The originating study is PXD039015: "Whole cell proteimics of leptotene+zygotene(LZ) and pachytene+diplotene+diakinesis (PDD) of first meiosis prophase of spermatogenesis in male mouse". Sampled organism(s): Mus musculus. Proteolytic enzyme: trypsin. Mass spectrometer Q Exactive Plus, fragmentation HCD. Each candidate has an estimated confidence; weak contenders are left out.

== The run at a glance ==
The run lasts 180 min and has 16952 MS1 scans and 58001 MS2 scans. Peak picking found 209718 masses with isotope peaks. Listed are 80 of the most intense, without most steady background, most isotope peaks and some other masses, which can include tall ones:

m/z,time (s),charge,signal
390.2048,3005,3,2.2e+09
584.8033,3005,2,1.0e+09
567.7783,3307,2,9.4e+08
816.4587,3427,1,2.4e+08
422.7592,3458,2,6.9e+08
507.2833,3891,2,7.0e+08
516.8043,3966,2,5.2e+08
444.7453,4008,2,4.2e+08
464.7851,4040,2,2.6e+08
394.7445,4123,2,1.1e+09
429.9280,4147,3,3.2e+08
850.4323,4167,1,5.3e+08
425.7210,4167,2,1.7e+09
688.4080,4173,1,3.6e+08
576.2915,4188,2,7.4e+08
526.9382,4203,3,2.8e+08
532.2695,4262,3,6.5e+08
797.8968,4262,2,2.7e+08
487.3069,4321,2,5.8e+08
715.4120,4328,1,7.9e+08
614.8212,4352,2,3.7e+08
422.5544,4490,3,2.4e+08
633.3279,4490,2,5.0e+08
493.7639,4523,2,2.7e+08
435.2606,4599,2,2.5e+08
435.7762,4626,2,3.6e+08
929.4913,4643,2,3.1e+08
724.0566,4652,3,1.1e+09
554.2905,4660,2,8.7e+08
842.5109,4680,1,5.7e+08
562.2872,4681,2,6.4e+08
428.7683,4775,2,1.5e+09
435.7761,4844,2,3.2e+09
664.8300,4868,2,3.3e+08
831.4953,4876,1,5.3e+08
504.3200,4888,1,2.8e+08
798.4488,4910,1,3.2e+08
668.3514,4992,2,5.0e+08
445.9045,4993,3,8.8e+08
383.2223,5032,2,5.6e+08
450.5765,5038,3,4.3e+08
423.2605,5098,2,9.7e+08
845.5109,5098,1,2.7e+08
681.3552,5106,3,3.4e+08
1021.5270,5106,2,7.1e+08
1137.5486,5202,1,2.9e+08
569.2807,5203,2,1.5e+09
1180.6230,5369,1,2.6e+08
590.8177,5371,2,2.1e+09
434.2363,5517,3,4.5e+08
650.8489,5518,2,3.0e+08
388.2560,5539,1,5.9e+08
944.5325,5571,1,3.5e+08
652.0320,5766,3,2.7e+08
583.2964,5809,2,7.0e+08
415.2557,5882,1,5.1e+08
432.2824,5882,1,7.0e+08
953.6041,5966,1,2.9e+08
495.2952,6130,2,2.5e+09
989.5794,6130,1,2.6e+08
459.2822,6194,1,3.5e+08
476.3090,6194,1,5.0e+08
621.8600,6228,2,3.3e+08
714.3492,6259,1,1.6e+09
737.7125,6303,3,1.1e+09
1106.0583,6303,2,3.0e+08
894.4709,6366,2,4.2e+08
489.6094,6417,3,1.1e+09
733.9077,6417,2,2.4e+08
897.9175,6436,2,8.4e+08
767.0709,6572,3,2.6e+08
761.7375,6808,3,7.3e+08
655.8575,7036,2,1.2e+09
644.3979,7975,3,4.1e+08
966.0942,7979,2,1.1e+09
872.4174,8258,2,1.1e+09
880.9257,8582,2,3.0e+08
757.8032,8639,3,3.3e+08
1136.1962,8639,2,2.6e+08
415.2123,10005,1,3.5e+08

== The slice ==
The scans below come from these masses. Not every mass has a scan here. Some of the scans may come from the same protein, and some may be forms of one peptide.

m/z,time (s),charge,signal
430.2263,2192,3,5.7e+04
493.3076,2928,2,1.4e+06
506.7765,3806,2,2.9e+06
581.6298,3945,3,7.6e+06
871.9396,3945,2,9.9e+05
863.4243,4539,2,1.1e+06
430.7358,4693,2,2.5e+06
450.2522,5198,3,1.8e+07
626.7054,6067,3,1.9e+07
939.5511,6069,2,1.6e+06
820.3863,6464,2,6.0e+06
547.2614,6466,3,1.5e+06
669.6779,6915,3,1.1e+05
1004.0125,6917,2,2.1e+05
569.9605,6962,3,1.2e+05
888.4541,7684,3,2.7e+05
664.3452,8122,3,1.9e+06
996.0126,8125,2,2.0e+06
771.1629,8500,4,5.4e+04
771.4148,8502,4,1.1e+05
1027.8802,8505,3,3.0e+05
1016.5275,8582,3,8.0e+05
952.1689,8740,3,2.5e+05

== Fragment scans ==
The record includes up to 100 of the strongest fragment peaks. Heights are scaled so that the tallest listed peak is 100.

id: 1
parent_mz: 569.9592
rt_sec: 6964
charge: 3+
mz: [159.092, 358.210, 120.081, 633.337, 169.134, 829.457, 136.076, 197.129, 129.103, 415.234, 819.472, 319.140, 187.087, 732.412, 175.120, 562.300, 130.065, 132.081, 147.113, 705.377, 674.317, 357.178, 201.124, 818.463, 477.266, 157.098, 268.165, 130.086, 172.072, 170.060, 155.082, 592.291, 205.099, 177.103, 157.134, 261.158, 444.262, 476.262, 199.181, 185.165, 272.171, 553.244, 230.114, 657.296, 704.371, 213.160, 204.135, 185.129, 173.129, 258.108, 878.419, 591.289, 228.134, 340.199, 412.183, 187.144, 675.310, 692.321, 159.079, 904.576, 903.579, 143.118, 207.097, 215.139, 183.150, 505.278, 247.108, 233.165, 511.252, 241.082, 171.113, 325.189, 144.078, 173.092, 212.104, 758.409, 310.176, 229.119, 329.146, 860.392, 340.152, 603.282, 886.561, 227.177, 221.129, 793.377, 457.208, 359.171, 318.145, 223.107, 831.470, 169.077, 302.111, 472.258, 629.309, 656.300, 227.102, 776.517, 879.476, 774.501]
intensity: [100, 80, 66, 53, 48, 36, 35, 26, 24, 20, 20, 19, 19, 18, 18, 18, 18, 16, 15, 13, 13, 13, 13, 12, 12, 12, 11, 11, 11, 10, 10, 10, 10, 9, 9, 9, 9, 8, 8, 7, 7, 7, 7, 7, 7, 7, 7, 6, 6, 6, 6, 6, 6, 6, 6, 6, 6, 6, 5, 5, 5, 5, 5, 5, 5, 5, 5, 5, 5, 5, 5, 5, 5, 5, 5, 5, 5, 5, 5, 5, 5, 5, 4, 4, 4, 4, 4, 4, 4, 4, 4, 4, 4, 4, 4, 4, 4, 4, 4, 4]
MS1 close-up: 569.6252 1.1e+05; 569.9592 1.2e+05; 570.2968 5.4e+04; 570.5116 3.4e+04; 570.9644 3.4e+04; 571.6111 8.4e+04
Fragment annotation:
120.081	Imm-F
129.103	y1-18
130.086	y1-17
136.076	Imm-Y
143.118	internal VA-28
147.113	y1
155.082	internal PG
159.092	Imm-W
169.134	internal PV-28
171.113	internal VA
173.092	internal TA
177.103	internal GF-28
197.129	internal PV
201.124	internal EV-28
204.135	y2
205.099	internal GF
212.104	internal PGG
228.134	internal VAG
229.119	internal EV
230.114	a2
241.082	b2-17
258.108	b2
261.158	y3
268.165	internal PVA
325.189	internal PVAG
340.152	b3-17
340.199	y4-18
357.178	b3
358.210	y4
359.171	internal TAW
415.234	y9^2+
472.258	internal PVAGF
505.278	y5
562.300	y6
603.282	b5-18
633.337	y7
674.317	b6-18
692.321	b6
732.412	y8
829.457	y9
860.392	b7-18
Best match: QEVYTAWPVAGFPGGK selected as M+1
Chance of being right: 0.99
Close rivals: nothing close
Source protein: ATPase family gene 2 protein homolog A (Afg2a, Q3UMC0)

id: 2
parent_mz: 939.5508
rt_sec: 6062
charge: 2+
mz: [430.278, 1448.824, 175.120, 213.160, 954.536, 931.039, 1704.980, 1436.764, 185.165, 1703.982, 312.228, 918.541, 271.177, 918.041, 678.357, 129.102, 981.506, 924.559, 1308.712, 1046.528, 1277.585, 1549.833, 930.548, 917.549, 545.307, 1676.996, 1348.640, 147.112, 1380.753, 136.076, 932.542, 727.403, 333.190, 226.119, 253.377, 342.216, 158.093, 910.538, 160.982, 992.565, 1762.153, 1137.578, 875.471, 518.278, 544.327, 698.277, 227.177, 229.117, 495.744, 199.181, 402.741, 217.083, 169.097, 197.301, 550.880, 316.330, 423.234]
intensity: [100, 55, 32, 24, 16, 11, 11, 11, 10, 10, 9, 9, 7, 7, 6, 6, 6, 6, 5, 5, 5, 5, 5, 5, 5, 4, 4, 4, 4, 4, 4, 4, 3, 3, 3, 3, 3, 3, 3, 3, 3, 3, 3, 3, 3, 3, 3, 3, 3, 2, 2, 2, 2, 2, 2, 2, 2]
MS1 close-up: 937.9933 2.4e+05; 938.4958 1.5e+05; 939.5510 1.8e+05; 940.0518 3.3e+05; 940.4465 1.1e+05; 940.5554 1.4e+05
Fragment annotation:
158.093	y1-17
175.120	y1
185.165	a2
213.160	b2
226.119	internal PQ
229.117	internal LD
271.177	y2-17
312.228	b3
342.216	y3-17
430.278	y4
545.307	y5
727.403	y14^2+
924.559	b9
930.548	parent-18^2+
931.039	parent-17^2+
954.536	y9
1308.712	y12-17
1436.764	y14-17
1448.824	b14
1549.833	y15-17
1703.982	b17
1704.980	b17 M+1
Best match: VLVLGATNRPQALDAALR
Chance of being right: 0.90
Close rivals: nothing close
Source protein: ATPase family gene 2 protein homolog A (Afg2a, Q3UMC0)

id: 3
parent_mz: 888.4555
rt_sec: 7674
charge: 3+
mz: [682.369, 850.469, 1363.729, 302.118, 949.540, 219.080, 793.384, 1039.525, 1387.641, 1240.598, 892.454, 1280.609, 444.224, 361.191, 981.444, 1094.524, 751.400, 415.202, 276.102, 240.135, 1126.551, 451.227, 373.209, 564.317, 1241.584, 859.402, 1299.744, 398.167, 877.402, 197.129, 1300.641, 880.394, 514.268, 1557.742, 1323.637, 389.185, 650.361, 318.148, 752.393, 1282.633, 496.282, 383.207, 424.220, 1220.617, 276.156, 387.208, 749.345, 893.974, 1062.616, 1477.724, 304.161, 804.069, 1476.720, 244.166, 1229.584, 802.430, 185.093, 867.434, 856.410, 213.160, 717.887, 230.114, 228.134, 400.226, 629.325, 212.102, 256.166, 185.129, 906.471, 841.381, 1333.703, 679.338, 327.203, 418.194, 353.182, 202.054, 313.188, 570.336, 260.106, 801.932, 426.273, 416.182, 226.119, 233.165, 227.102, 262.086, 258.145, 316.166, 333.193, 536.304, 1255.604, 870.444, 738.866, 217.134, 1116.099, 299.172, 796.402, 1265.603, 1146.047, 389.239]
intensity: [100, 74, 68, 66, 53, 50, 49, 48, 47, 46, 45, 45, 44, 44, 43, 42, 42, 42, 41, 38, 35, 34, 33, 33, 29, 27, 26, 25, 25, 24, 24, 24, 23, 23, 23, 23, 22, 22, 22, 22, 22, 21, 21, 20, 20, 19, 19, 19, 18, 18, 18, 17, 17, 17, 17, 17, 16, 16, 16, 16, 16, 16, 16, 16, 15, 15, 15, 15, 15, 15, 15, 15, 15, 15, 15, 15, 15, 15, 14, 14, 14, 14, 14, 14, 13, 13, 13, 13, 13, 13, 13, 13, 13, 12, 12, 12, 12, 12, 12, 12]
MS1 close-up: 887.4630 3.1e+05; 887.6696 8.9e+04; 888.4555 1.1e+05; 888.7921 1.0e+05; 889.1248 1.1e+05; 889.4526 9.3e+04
Fragment annotation:
226.119	internal APG
240.135	internal PAA
258.145	y2-18
276.156	y2
302.118	internal PGM[Oxidation]
316.166	internal PFA
318.148	internal GM[Oxidation]L
353.182	internal PSPA
389.239	y3
415.202	internal PGM[Oxidation]L
416.182	b5-18
424.220	internal PSPAA
444.224	internal PFAQ
514.268	internal PGM[Oxidation]LV
536.304	y4
682.369	y12^2+
717.887	y13^2+
749.345	b8
751.400	y6
801.932	y15^2+
802.430	y15^2+ M+1
850.469	y7
859.402	b9-18
877.402	b9
893.974	y17^2+
949.540	y8
1062.616	y9
1229.584	b13
1363.729	y12
Best match: SGTSTPFAQPSPAAPGM[Oxidation]LVVTNFLEK
Chance of being right: 0.98
Close rivals: nothing close
Source protein: ATPase family gene 2 protein homolog A (Afg2a, Q3UMC0)

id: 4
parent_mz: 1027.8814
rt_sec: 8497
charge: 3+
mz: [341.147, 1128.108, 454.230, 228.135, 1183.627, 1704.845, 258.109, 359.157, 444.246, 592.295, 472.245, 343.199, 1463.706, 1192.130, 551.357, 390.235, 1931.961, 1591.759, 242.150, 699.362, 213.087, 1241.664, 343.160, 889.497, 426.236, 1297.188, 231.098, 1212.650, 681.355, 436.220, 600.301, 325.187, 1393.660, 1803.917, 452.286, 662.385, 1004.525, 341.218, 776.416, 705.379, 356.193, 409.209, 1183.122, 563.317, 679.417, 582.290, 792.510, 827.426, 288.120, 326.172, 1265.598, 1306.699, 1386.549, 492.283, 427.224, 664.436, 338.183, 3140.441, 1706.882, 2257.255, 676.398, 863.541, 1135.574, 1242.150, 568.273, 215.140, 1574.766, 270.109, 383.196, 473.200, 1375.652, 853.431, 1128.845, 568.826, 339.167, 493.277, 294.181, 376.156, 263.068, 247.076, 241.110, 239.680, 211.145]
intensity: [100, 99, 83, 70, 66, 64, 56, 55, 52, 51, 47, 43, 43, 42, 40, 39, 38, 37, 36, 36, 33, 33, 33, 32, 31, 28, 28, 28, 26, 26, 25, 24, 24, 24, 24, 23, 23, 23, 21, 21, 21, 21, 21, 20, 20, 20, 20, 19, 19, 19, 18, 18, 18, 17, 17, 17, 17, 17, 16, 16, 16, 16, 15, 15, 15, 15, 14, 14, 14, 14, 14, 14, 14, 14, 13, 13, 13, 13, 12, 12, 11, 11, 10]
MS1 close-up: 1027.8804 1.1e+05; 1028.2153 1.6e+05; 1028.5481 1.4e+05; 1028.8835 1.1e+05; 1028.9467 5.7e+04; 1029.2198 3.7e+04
Fragment annotation:
211.145	internal PL
213.087	internal ET-18
215.140	internal TI
228.135	internal QV
231.098	internal ET
242.150	internal IQ
247.076	internal MD
258.109	b3
270.109	internal GET-18
288.120	internal GET
325.187	internal VQP
341.147	b4-18
341.218	internal IQV
343.199	internal TIQ
356.193	internal QVQ
359.157	b4
390.235	y3
444.246	a5
452.286	internal QPLL
454.230	b5-18
472.245	b5
551.357	internal PLLGAV
582.290	b6-18
592.295	y5
600.301	b6
681.355	b7-18
699.362	b7
705.379	y6
776.416	y7
827.426	b8
889.497	y8
1004.525	y9
1128.108	y21^2+
1135.574	y10
1183.122	y22-18^2+
1183.627	y22-17^2+
1192.130	y22^2+
1241.664	y23^2+
1297.188	y24-17^2+
1375.652	y12-17
1463.706	y13
1591.759	y14
1704.845	y15
1803.917	y16
1931.961	y18
Best match: AGETIQVQPLLGAVLQAQEMDLALSDKDK
Chance of being right: 0.99
Close rivals: nothing close
Source protein: ATPase family gene 2 protein homolog A (Afg2a, Q3UMC0)

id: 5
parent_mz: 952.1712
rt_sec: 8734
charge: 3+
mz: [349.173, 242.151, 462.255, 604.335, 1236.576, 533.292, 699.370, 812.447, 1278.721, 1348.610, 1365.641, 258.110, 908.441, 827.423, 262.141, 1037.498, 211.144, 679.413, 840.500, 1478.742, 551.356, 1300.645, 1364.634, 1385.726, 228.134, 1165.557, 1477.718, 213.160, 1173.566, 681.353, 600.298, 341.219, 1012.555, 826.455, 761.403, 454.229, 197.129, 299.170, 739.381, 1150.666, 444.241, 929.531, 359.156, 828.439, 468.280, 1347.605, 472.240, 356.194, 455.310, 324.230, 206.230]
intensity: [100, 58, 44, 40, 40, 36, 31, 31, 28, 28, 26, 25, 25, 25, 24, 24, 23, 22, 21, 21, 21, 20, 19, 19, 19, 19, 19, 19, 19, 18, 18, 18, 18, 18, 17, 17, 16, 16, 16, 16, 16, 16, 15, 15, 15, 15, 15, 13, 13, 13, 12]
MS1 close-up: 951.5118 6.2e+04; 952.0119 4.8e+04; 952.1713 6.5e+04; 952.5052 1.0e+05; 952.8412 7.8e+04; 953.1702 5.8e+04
Compared with scan 4, the neutral mass is about 227.13 Da lighter. Recurring here: scan 4's b3, b4, b5, b6, b7 and b8. Shifted by that mass: that scan's y10 to 908.441 (y8 here), y13 to 1236.576 (y11 here), y14 to 1364.634 (y12 here), y15 to 1477.718 (y13 here).
Fragment annotation:
211.144	internal PL
213.160	internal VL
228.134	internal QV
242.151	internal IQ
258.110	b3
262.141	y2
324.230	internal PLL
341.219	internal IQV
349.173	y3
356.194	internal QVQ
359.156	b4
444.241	y4-18
454.229	b5-18
462.255	y4
472.240	b5
533.292	y5
551.356	internal PLLGAV
600.298	b6
681.353	b7-18
699.370	b7
761.403	y7
827.423	b8
908.441	y8
1037.498	y9
1150.666	b11
1165.557	y10
1236.576	y11
1278.721	b13
1300.645	y12-64
1347.605	y12-17
1364.634	y12
1365.641	y12 M+1
1477.718	y13
Best match: AGETIQVQPLLGAVLQAQEM[Oxidation]DLALSDK
Chance of being right: 0.99
Close rivals: nothing close
Source protein: ATPase family gene 2 protein homolog A (Afg2a, Q3UMC0)

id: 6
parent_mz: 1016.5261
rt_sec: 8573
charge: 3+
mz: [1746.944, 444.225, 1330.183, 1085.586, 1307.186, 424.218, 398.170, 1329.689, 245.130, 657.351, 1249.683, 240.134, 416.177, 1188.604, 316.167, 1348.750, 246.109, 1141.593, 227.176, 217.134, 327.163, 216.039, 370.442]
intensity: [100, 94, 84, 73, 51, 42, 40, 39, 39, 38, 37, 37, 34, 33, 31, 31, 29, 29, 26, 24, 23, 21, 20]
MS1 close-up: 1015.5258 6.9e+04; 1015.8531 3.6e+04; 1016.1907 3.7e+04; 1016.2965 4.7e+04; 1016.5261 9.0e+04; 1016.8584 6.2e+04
Fragment annotation:
217.134	internal PF-28
240.134	internal PAA
245.130	internal PF
246.109	b3
316.167	internal PFA
416.177	b5-18
424.218	internal PSPAA
444.225	internal PFAQ
657.351	y6-18
1085.586	y21^2+
1249.683	y11
1307.186	y25^2+
1348.750	y12
1746.944	y16
Best match: SGTSTPFAQPSPAAPGMLVVTNFLEKVDGK selected as M+1
Chance of being right: 0.60
Close rivals: anything else 0.40
Source protein: ATPase family gene 2 protein homolog A (Afg2a, Q3UMC0), if the peptide is right

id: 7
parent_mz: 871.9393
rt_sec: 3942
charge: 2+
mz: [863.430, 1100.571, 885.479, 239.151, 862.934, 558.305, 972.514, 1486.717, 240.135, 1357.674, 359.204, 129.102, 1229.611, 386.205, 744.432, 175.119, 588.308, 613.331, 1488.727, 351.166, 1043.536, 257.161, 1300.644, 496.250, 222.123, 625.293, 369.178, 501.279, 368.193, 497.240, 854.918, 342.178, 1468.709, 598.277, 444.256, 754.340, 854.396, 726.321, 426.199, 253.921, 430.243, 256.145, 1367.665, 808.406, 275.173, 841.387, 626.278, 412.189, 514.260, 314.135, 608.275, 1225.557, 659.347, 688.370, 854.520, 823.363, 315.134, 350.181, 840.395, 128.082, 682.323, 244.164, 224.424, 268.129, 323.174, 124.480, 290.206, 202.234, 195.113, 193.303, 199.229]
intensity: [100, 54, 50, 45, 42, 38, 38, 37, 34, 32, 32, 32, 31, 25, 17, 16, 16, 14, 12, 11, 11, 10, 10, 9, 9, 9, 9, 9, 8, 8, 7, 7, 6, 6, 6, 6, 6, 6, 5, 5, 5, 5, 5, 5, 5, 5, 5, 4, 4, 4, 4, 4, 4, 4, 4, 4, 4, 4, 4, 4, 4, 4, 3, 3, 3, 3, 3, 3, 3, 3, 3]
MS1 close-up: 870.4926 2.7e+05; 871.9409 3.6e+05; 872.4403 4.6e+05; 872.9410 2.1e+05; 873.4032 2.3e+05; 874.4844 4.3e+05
Fragment annotation:
175.119	y1
239.151	b2-18
240.135	b2-17
257.161	b2
342.178	y3-17
359.204	y3
368.193	b3-18
369.178	b3-17
386.205	b3
426.199	b4-17
430.243	y4
496.250	b5-18
497.240	b5-17
501.279	y5
514.260	b5
588.308	y6
625.293	b6-18
626.278	b6-17
682.323	b7-18
754.340	b8-17
840.395	b9-18
862.934	parent-18^2+
863.430	parent-17^2+
885.479	y9
972.514	y10
1100.571	y12
1229.611	y13
1300.644	y14
1357.674	y15
1468.709	y16-18
1486.717	y16
Best match: QKEGAEGASPSLSAAPSR
Chance of being right: 0.99
Close rivals: nothing close
Source protein: ATPase family gene 2 protein homolog A (Afg2a, Q3UMC0)

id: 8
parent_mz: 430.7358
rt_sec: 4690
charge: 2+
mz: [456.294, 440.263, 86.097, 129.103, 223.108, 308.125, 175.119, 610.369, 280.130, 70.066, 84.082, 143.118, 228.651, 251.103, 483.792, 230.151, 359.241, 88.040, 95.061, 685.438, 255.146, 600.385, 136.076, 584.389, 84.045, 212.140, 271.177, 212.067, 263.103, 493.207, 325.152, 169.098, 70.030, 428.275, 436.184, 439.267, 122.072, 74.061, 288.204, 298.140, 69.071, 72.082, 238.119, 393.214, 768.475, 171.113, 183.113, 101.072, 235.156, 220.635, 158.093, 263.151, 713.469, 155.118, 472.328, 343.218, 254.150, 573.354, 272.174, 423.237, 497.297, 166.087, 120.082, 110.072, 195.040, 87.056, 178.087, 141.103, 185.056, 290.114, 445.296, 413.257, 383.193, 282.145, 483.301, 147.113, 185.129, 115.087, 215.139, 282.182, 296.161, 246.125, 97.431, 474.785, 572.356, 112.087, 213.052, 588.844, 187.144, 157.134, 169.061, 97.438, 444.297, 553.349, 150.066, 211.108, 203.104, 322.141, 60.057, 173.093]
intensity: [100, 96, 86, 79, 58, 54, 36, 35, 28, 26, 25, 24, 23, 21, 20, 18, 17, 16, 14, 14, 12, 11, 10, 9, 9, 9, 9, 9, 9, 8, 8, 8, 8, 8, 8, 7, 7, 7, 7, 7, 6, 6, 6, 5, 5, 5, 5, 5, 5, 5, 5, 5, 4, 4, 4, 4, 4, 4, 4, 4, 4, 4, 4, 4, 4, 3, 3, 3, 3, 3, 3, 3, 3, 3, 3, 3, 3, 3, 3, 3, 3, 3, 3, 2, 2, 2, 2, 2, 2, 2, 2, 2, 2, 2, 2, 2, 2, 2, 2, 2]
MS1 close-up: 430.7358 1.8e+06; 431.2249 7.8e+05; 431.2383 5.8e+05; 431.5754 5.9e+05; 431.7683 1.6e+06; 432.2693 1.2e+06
Fragment annotation:
70.066	Imm-P
86.097	Imm-L/I
112.087	Imm-R-17
136.076	Imm-Y
141.103	internal PA-28
143.118	internal GI-28
158.093	y1-17
169.098	internal PA
171.113	internal GI
175.119	y1
220.635	y4^2+
223.108	a2
251.103	b2
255.146	y2-17
272.174	y2
280.130	a3
282.182	internal IPA
290.114	b3-18
308.125	b3
423.237	y4-17
440.263	y4
553.349	y5
610.369	y6
Best match: SYGIPAPR
Chance of being right: 0.99
Close rivals: nothing close
Source protein: ATPase family gene 2 protein homolog A (Afg2a, Q3UMC0)

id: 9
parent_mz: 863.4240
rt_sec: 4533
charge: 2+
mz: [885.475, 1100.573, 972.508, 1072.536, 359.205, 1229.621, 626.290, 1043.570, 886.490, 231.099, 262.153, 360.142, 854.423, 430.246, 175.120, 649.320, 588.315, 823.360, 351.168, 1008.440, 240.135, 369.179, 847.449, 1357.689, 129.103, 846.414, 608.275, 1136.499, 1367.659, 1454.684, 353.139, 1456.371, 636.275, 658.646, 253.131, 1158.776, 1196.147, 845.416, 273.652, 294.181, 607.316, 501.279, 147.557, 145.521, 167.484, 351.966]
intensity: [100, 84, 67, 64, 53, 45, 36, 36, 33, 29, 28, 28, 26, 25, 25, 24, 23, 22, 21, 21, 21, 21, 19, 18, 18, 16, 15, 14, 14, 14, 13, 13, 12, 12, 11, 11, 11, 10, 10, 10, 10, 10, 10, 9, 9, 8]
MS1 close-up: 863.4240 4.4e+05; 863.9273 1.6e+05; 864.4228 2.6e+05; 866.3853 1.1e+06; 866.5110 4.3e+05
Relative to scan 7, the neutral mass is about 17.03 Da lighter. The peaks in common include that scan's y4, y5, y6, y9, y10, y12, y13 and y15. Shifted by that mass: scan 7's b2 to 240.135, b3 to 369.179.
Fragment annotation:
175.120	y1
240.135	b2
262.153	y2
351.168	b3-18
359.205	y3
369.179	b3
430.246	y4
501.279	y5
588.315	y6
608.275	b6-18
626.290	b6
823.360	b9-18
854.423	parent-18^2+
885.475	y9
972.508	y10
1008.440	b11-17
1043.570	y11
1100.573	y12
1229.621	y13
1357.689	y15
1367.659	b15
Best match: [Gln->pyro-Glu]-QKEGAEGASPSLSAAPSR
Chance of being right: 0.99
Close rivals: nothing close
Source protein: ATPase family gene 2 protein homolog A (Afg2a, Q3UMC0)

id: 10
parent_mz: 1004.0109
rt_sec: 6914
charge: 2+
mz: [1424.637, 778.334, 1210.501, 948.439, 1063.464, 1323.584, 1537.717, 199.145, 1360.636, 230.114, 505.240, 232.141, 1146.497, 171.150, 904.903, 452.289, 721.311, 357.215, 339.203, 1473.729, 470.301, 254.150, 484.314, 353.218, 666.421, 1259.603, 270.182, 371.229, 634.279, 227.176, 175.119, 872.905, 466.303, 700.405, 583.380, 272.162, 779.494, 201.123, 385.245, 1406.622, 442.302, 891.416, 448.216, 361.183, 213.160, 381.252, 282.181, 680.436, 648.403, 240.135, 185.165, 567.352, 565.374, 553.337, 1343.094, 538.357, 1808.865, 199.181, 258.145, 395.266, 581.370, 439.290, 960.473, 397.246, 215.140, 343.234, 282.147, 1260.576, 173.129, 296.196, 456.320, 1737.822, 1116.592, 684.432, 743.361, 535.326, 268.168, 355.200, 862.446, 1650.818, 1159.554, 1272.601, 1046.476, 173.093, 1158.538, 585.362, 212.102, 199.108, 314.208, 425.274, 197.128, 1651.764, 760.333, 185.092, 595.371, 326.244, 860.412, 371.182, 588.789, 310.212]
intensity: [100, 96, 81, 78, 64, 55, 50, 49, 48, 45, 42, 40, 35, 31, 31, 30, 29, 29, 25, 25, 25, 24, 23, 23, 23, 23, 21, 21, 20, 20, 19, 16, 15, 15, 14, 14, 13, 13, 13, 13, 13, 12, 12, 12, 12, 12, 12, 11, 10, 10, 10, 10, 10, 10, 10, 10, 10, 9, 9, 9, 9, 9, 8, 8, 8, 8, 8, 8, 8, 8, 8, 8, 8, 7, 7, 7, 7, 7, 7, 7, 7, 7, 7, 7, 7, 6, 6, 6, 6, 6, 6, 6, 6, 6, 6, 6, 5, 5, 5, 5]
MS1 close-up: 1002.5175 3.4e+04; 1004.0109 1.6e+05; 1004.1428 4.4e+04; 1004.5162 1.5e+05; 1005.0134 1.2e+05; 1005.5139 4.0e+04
Fragment annotation:
171.150	a2
173.129	internal SL-28
175.119	y1
197.128	internal LT-18
199.145	b2
199.181	internal LL-28
201.123	internal SL
215.140	internal LT
227.176	internal LL
232.141	y2
240.135	internal VAS-18
254.150	internal ASL-18
258.145	internal VAS
270.182	b3
272.162	internal ASL
296.196	internal SLL-18
314.208	internal SLL
339.203	b4-18
357.215	b4
361.183	y3
371.229	internal VASL
385.245	internal ASLL
442.302	a5
448.216	y4
452.289	b5-18
470.301	b5
505.240	y5
565.374	b6-18
583.380	b6
634.279	y6
666.421	b7-18
684.432	b7
721.311	y7
778.334	y8
779.494	b8-18
860.412	y17-18^2+
891.416	y9
948.439	y10
1063.464	y11
1116.592	b11
1146.497	y12-64
1210.501	y12
1323.584	y13
1360.636	y14-64
1406.622	y14-18
1424.637	y14
1537.717	y15
1650.818	y16
1737.822	y17
1808.865	y18
Best match: VVASLLTLM[Oxidation]DGIGSEGSEGR
Chance of being right: 0.99
Close rivals: nothing close
Source protein: ATPase family gene 2 protein homolog A (Afg2a, Q3UMC0)

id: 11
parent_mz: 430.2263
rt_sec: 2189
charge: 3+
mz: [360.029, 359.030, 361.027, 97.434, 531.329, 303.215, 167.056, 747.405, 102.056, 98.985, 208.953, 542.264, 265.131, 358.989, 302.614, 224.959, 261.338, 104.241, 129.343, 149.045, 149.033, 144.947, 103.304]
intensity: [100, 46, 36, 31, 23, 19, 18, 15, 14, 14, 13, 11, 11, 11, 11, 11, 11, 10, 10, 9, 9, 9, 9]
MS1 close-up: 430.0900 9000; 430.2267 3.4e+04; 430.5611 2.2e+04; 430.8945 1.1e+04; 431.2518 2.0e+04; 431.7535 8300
Fragment annotation:
102.056	Imm-E
303.215	y2
531.329	y4
542.264	b5
747.405	y6
Best match: REGAQSEVEKR
Chance of being right: 0.90
Close rivals: nothing close
Source protein: ATPase family gene 2 protein homolog A (Afg2a, Q3UMC0)

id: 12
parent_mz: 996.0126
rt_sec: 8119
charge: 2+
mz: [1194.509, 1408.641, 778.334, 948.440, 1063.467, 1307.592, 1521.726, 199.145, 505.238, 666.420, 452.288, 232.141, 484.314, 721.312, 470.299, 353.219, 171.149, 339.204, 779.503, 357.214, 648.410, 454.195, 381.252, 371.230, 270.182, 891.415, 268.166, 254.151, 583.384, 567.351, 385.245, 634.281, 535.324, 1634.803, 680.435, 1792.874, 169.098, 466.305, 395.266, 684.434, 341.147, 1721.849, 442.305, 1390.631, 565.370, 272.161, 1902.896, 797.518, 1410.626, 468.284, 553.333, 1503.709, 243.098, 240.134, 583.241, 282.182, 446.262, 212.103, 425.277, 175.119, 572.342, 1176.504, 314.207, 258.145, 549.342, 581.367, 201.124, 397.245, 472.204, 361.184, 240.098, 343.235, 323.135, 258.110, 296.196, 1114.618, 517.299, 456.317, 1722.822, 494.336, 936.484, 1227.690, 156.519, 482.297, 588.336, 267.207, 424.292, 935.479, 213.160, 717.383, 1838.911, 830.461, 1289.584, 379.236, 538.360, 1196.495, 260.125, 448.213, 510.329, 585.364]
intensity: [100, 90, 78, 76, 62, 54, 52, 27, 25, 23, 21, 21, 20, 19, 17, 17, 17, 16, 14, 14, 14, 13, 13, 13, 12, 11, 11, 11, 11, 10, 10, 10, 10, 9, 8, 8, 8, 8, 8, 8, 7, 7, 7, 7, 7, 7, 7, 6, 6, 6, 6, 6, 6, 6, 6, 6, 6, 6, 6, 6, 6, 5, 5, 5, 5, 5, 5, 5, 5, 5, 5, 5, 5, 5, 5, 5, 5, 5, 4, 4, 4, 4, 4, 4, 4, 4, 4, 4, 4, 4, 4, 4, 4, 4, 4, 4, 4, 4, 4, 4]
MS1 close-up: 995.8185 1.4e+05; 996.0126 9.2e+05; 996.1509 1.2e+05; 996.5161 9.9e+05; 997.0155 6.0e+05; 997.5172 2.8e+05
Compared with scan 10, this peptide measures about 16.00 Da lighter. The peaks in common include scan 10's y4, y5, y6, y7, y8, y9, y10 and y11. Moved by the same mass: that scan's y12 to 1194.509, y13 to 1307.592, y14 to 1408.641, y15 to 1521.726, y16 to 1634.803.
Fragment annotation:
171.149	a2
175.119	y1
199.145	b2
201.124	internal SL
232.141	y2
240.134	internal VAS-18
254.151	internal ASL-18
258.145	internal VAS
270.182	b3
272.161	internal ASL
296.196	internal SLL-18
314.207	internal SLL
339.204	b4-18
357.214	b4
361.184	y3
371.230	internal VASL
385.245	internal ASLL
442.305	a5
448.213	y4
452.288	b5-18
470.299	b5
505.238	y5
565.370	b6-18
583.384	b6
634.281	y6
666.420	b7-18
684.434	b7
721.312	y7
778.334	y8
779.503	b8-18
797.518	b8
891.415	y9
948.440	y10
1063.467	y11
1176.504	y12-18
1194.509	y12
1289.584	y13-18
1307.592	y13
1390.631	y14-18
1408.641	y14
1503.709	y15-18
1521.726	y15
1634.803	y16
1721.849	y17
1792.874	y18
Best match: VVASLLTLMDGIGSEGSEGR
Chance of being right: 0.99
Close rivals: nothing close
Source protein: ATPase family gene 2 protein homolog A (Afg2a, Q3UMC0)

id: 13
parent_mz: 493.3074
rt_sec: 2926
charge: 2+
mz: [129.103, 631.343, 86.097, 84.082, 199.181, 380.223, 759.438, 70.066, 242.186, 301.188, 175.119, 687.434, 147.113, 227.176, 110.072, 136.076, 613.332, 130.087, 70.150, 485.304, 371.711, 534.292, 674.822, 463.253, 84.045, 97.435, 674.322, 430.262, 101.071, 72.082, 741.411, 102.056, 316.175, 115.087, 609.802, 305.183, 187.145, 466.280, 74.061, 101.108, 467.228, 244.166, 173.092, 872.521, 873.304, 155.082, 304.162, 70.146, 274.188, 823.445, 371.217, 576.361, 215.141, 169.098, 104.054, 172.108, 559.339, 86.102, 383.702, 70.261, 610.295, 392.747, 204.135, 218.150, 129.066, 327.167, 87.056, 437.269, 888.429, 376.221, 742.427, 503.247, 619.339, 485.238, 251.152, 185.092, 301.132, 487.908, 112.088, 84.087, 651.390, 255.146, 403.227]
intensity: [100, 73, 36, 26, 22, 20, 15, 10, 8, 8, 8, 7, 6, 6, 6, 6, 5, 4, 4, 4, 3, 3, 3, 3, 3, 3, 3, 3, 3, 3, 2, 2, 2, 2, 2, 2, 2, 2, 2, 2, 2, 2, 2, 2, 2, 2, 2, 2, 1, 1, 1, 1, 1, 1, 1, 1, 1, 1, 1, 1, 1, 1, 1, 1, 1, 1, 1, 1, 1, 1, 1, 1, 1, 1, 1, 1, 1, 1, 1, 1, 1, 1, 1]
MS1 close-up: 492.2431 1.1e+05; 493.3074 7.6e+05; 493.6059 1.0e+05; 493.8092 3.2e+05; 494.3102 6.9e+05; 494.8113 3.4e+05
Fragment annotation:
70.066	Imm-P
74.061	Imm-T
84.082	Imm-K-17
86.097	Imm-L/I
101.071	internal AG-28
101.108	Imm-K
129.066	internal AG
129.103	y1-18
130.087	y1-17
147.113	y1
169.098	internal PA
199.181	a2
227.176	b2
242.186	internal LK
305.183	y3
316.175	y7^2+
327.167	internal PASA
371.217	y8-18^2+
371.711	y8-17^2+
376.221	y4
380.223	y8^2+
463.253	y5
485.238	internal PASAGT
534.292	y6
613.332	y7-18
631.343	y7
759.438	y8
872.521	y9
Best match: LLKPASAGTK
Chance of being right: 0.99
Close rivals: nothing close
Source protein: ATPase family gene 2 protein homolog A (Afg2a, Q3UMC0)

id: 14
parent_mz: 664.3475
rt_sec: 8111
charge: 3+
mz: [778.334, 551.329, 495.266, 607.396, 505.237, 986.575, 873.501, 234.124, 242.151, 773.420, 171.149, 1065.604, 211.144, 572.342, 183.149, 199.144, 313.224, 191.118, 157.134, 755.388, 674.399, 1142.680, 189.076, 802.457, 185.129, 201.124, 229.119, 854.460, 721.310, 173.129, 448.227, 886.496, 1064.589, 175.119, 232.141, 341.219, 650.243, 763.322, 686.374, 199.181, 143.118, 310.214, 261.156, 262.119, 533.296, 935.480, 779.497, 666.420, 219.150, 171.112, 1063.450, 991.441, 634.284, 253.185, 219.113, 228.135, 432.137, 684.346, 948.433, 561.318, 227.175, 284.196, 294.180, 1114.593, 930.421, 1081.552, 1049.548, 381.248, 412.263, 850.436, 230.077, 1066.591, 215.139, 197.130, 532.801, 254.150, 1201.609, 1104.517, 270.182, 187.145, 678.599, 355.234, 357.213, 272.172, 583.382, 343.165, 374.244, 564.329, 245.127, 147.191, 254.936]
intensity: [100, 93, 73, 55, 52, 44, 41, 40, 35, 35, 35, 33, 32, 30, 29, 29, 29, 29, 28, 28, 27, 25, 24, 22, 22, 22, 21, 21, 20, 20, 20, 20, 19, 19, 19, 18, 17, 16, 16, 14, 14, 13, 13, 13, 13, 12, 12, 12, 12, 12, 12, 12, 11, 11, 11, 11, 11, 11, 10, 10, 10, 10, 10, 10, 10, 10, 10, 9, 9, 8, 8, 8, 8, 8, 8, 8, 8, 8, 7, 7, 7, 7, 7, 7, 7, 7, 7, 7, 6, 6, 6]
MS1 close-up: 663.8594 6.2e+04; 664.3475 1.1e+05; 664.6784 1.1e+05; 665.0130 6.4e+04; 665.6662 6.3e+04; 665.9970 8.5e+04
The same neutral mass as scan 12, at another charge and at about the same time. Recurring here: scan 12's b6, y1, y2, y5, y6, y7, y8 and y10.
Fragment annotation:
171.149	a2
175.119	y1
199.144	b2
228.135	internal GIG
232.141	y2
270.182	b3
357.213	b4
505.237	y5
583.382	b6
634.284	y6
666.420	b7-18
721.310	y7
778.334	y8
779.497	b8-18
930.421	y10-18
948.433	y10
Best match: VVASLLTLMDGIGSEGSEGR
Chance of being right: 0.99
Close rivals: nothing close
Source protein: ATPase family gene 2 protein homolog A (Afg2a, Q3UMC0)

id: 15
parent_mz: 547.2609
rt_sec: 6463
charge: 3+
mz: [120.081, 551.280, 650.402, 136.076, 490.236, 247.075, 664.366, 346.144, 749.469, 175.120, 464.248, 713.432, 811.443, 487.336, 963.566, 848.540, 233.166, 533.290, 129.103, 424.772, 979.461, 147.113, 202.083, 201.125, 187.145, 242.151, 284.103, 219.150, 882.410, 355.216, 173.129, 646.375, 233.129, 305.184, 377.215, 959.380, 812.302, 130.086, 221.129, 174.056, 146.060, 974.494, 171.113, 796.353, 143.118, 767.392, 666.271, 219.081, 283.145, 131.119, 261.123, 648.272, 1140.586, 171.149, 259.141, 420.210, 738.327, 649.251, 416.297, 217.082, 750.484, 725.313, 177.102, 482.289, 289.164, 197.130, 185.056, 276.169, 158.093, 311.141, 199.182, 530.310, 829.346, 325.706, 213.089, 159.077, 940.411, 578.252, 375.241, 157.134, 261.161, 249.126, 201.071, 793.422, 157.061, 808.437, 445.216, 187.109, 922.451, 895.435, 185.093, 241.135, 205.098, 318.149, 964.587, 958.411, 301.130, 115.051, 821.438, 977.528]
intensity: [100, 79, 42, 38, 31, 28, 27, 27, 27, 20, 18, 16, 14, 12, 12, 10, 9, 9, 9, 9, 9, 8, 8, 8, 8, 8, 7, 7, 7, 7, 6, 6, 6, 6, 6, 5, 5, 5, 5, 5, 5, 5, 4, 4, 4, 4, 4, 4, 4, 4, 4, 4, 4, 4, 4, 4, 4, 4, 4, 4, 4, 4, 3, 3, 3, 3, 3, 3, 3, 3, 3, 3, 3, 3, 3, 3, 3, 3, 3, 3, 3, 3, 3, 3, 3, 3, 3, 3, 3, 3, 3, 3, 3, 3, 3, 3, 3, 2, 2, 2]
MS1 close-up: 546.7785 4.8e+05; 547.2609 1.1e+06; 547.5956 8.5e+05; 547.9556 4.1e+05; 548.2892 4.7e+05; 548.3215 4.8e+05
Fragment annotation:
120.081	Imm-F
136.076	Imm-Y
158.093	y1-17
173.129	internal IS-28
175.120	y1
185.056	b2-17
201.125	internal IS
202.083	b2
217.082	internal TD
221.129	internal TF-28
233.166	internal FI-28
249.126	internal TF
259.141	y2-17
261.161	internal FI
276.169	y2
283.145	internal FY-28
311.141	internal FY
377.215	y3
464.248	y4
551.280	y5
648.272	b6-18
649.251	b6-17
664.366	y6
666.271	b6
793.422	y7-18
811.443	y7
829.346	b7
959.380	b8-17
974.494	y8
Best match: SNTDTFYFISSTTR
Chance of being right: 0.99
Close rivals: nothing close
Source protein: ATPase family gene 2 protein homolog A (Afg2a, Q3UMC0)

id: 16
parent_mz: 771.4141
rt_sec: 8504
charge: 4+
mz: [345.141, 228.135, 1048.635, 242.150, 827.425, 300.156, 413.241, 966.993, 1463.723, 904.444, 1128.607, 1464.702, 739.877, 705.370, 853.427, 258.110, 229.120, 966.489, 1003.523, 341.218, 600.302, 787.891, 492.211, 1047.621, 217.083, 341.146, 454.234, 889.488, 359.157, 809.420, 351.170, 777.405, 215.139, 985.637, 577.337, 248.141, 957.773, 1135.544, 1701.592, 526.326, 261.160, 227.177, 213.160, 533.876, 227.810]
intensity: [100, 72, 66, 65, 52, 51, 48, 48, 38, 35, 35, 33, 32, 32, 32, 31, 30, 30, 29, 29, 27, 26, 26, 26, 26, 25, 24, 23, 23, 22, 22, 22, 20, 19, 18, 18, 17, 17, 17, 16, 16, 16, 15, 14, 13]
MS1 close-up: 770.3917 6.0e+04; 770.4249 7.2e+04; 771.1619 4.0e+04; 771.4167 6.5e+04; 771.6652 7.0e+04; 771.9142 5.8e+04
Fragment annotation:
228.135	internal GAV
242.150	internal LGA
258.110	b3
300.156	internal DLA
341.146	b4-18
341.218	internal IQV
359.157	b4
413.241	internal DLAL
454.234	b5-18
600.302	b6
705.370	y6
809.420	b8-18
827.425	b8
889.488	y8
966.489	y18^2+
966.993	y18^2+ M+1
1463.723	y13
Best match: AGETIQVQPLLGAVLQAQEMDLALSDKDK selected as M+1
Chance of being right: 0.75
Close rivals: AGETIQVQPLLGAVLQAQ[Deamidated]EMDLALSDKDK 0.10; AGETIQVQPLLGAVLQ[Deamidated]AQEMDLALSDKDK 0.05
Source protein: ATPase family gene 2 protein homolog A (Afg2a, Q3UMC0)

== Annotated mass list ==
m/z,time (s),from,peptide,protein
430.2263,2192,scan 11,REGAQSEVEKR,Afg2a
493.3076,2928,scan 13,LLKPASAGTK,Afg2a
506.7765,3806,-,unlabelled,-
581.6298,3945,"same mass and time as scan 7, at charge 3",QKEGAEGASPSLSAAPSR,Afg2a
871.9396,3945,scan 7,QKEGAEGASPSLSAAPSR,Afg2a
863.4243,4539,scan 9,[Gln->pyro-Glu]-QKEGAEGASPSLSAAPSR,Afg2a
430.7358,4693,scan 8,SYGIPAPR,Afg2a
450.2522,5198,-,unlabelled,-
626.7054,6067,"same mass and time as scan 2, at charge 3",VLVLGATNRPQALDAALR,Afg2a
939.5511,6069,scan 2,VLVLGATNRPQALDAALR,Afg2a
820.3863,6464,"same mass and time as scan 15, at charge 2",SNTDTFYFISSTTR,Afg2a
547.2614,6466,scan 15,SNTDTFYFISSTTR,Afg2a
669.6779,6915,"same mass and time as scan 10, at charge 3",VVASLLTLM[Oxidation]DGIGSEGSEGR,Afg2a
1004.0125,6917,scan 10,VVASLLTLM[Oxidation]DGIGSEGSEGR,Afg2a
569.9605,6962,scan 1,QEVYTAWPVAGFPGGK selected as M+1,Afg2a
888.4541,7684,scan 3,SGTSTPFAQPSPAAPGM[Oxidation]LVVTNFLEK,Afg2a
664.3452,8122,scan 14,VVASLLTLMDGIGSEGSEGR,Afg2a
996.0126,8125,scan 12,VVASLLTLMDGIGSEGSEGR,Afg2a
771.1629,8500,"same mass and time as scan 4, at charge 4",AGETIQVQPLLGAVLQAQEMDLALSDKDK,Afg2a
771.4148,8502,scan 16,AGETIQVQPLLGAVLQAQEMDLALSDKDK selected as M+1 (uncertain),Afg2a
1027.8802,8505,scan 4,AGETIQVQPLLGAVLQAQEMDLALSDKDK,Afg2a
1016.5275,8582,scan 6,SGTSTPFAQPSPAAPGMLVVTNFLEKVDGK selected as M+1 (uncertain),"Afg2a, if the peptide is right"
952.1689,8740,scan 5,AGETIQVQPLLGAVLQAQEM[Oxidation]DLALSDK,Afg2a

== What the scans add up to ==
- Scans 1, 2, 3, 4, 5, 7, 8, 9, 10, 11, 12, 13, 14, 15 and 16: 11 peptides of ATPase family gene 2 protein homolog A (Afg2a, Q3UMC0). These scans cover residues 10-53, 94-109, 124-152, 308-331, 381-388 and 462-510 of its 893 residues. Scan 6 may belong here too.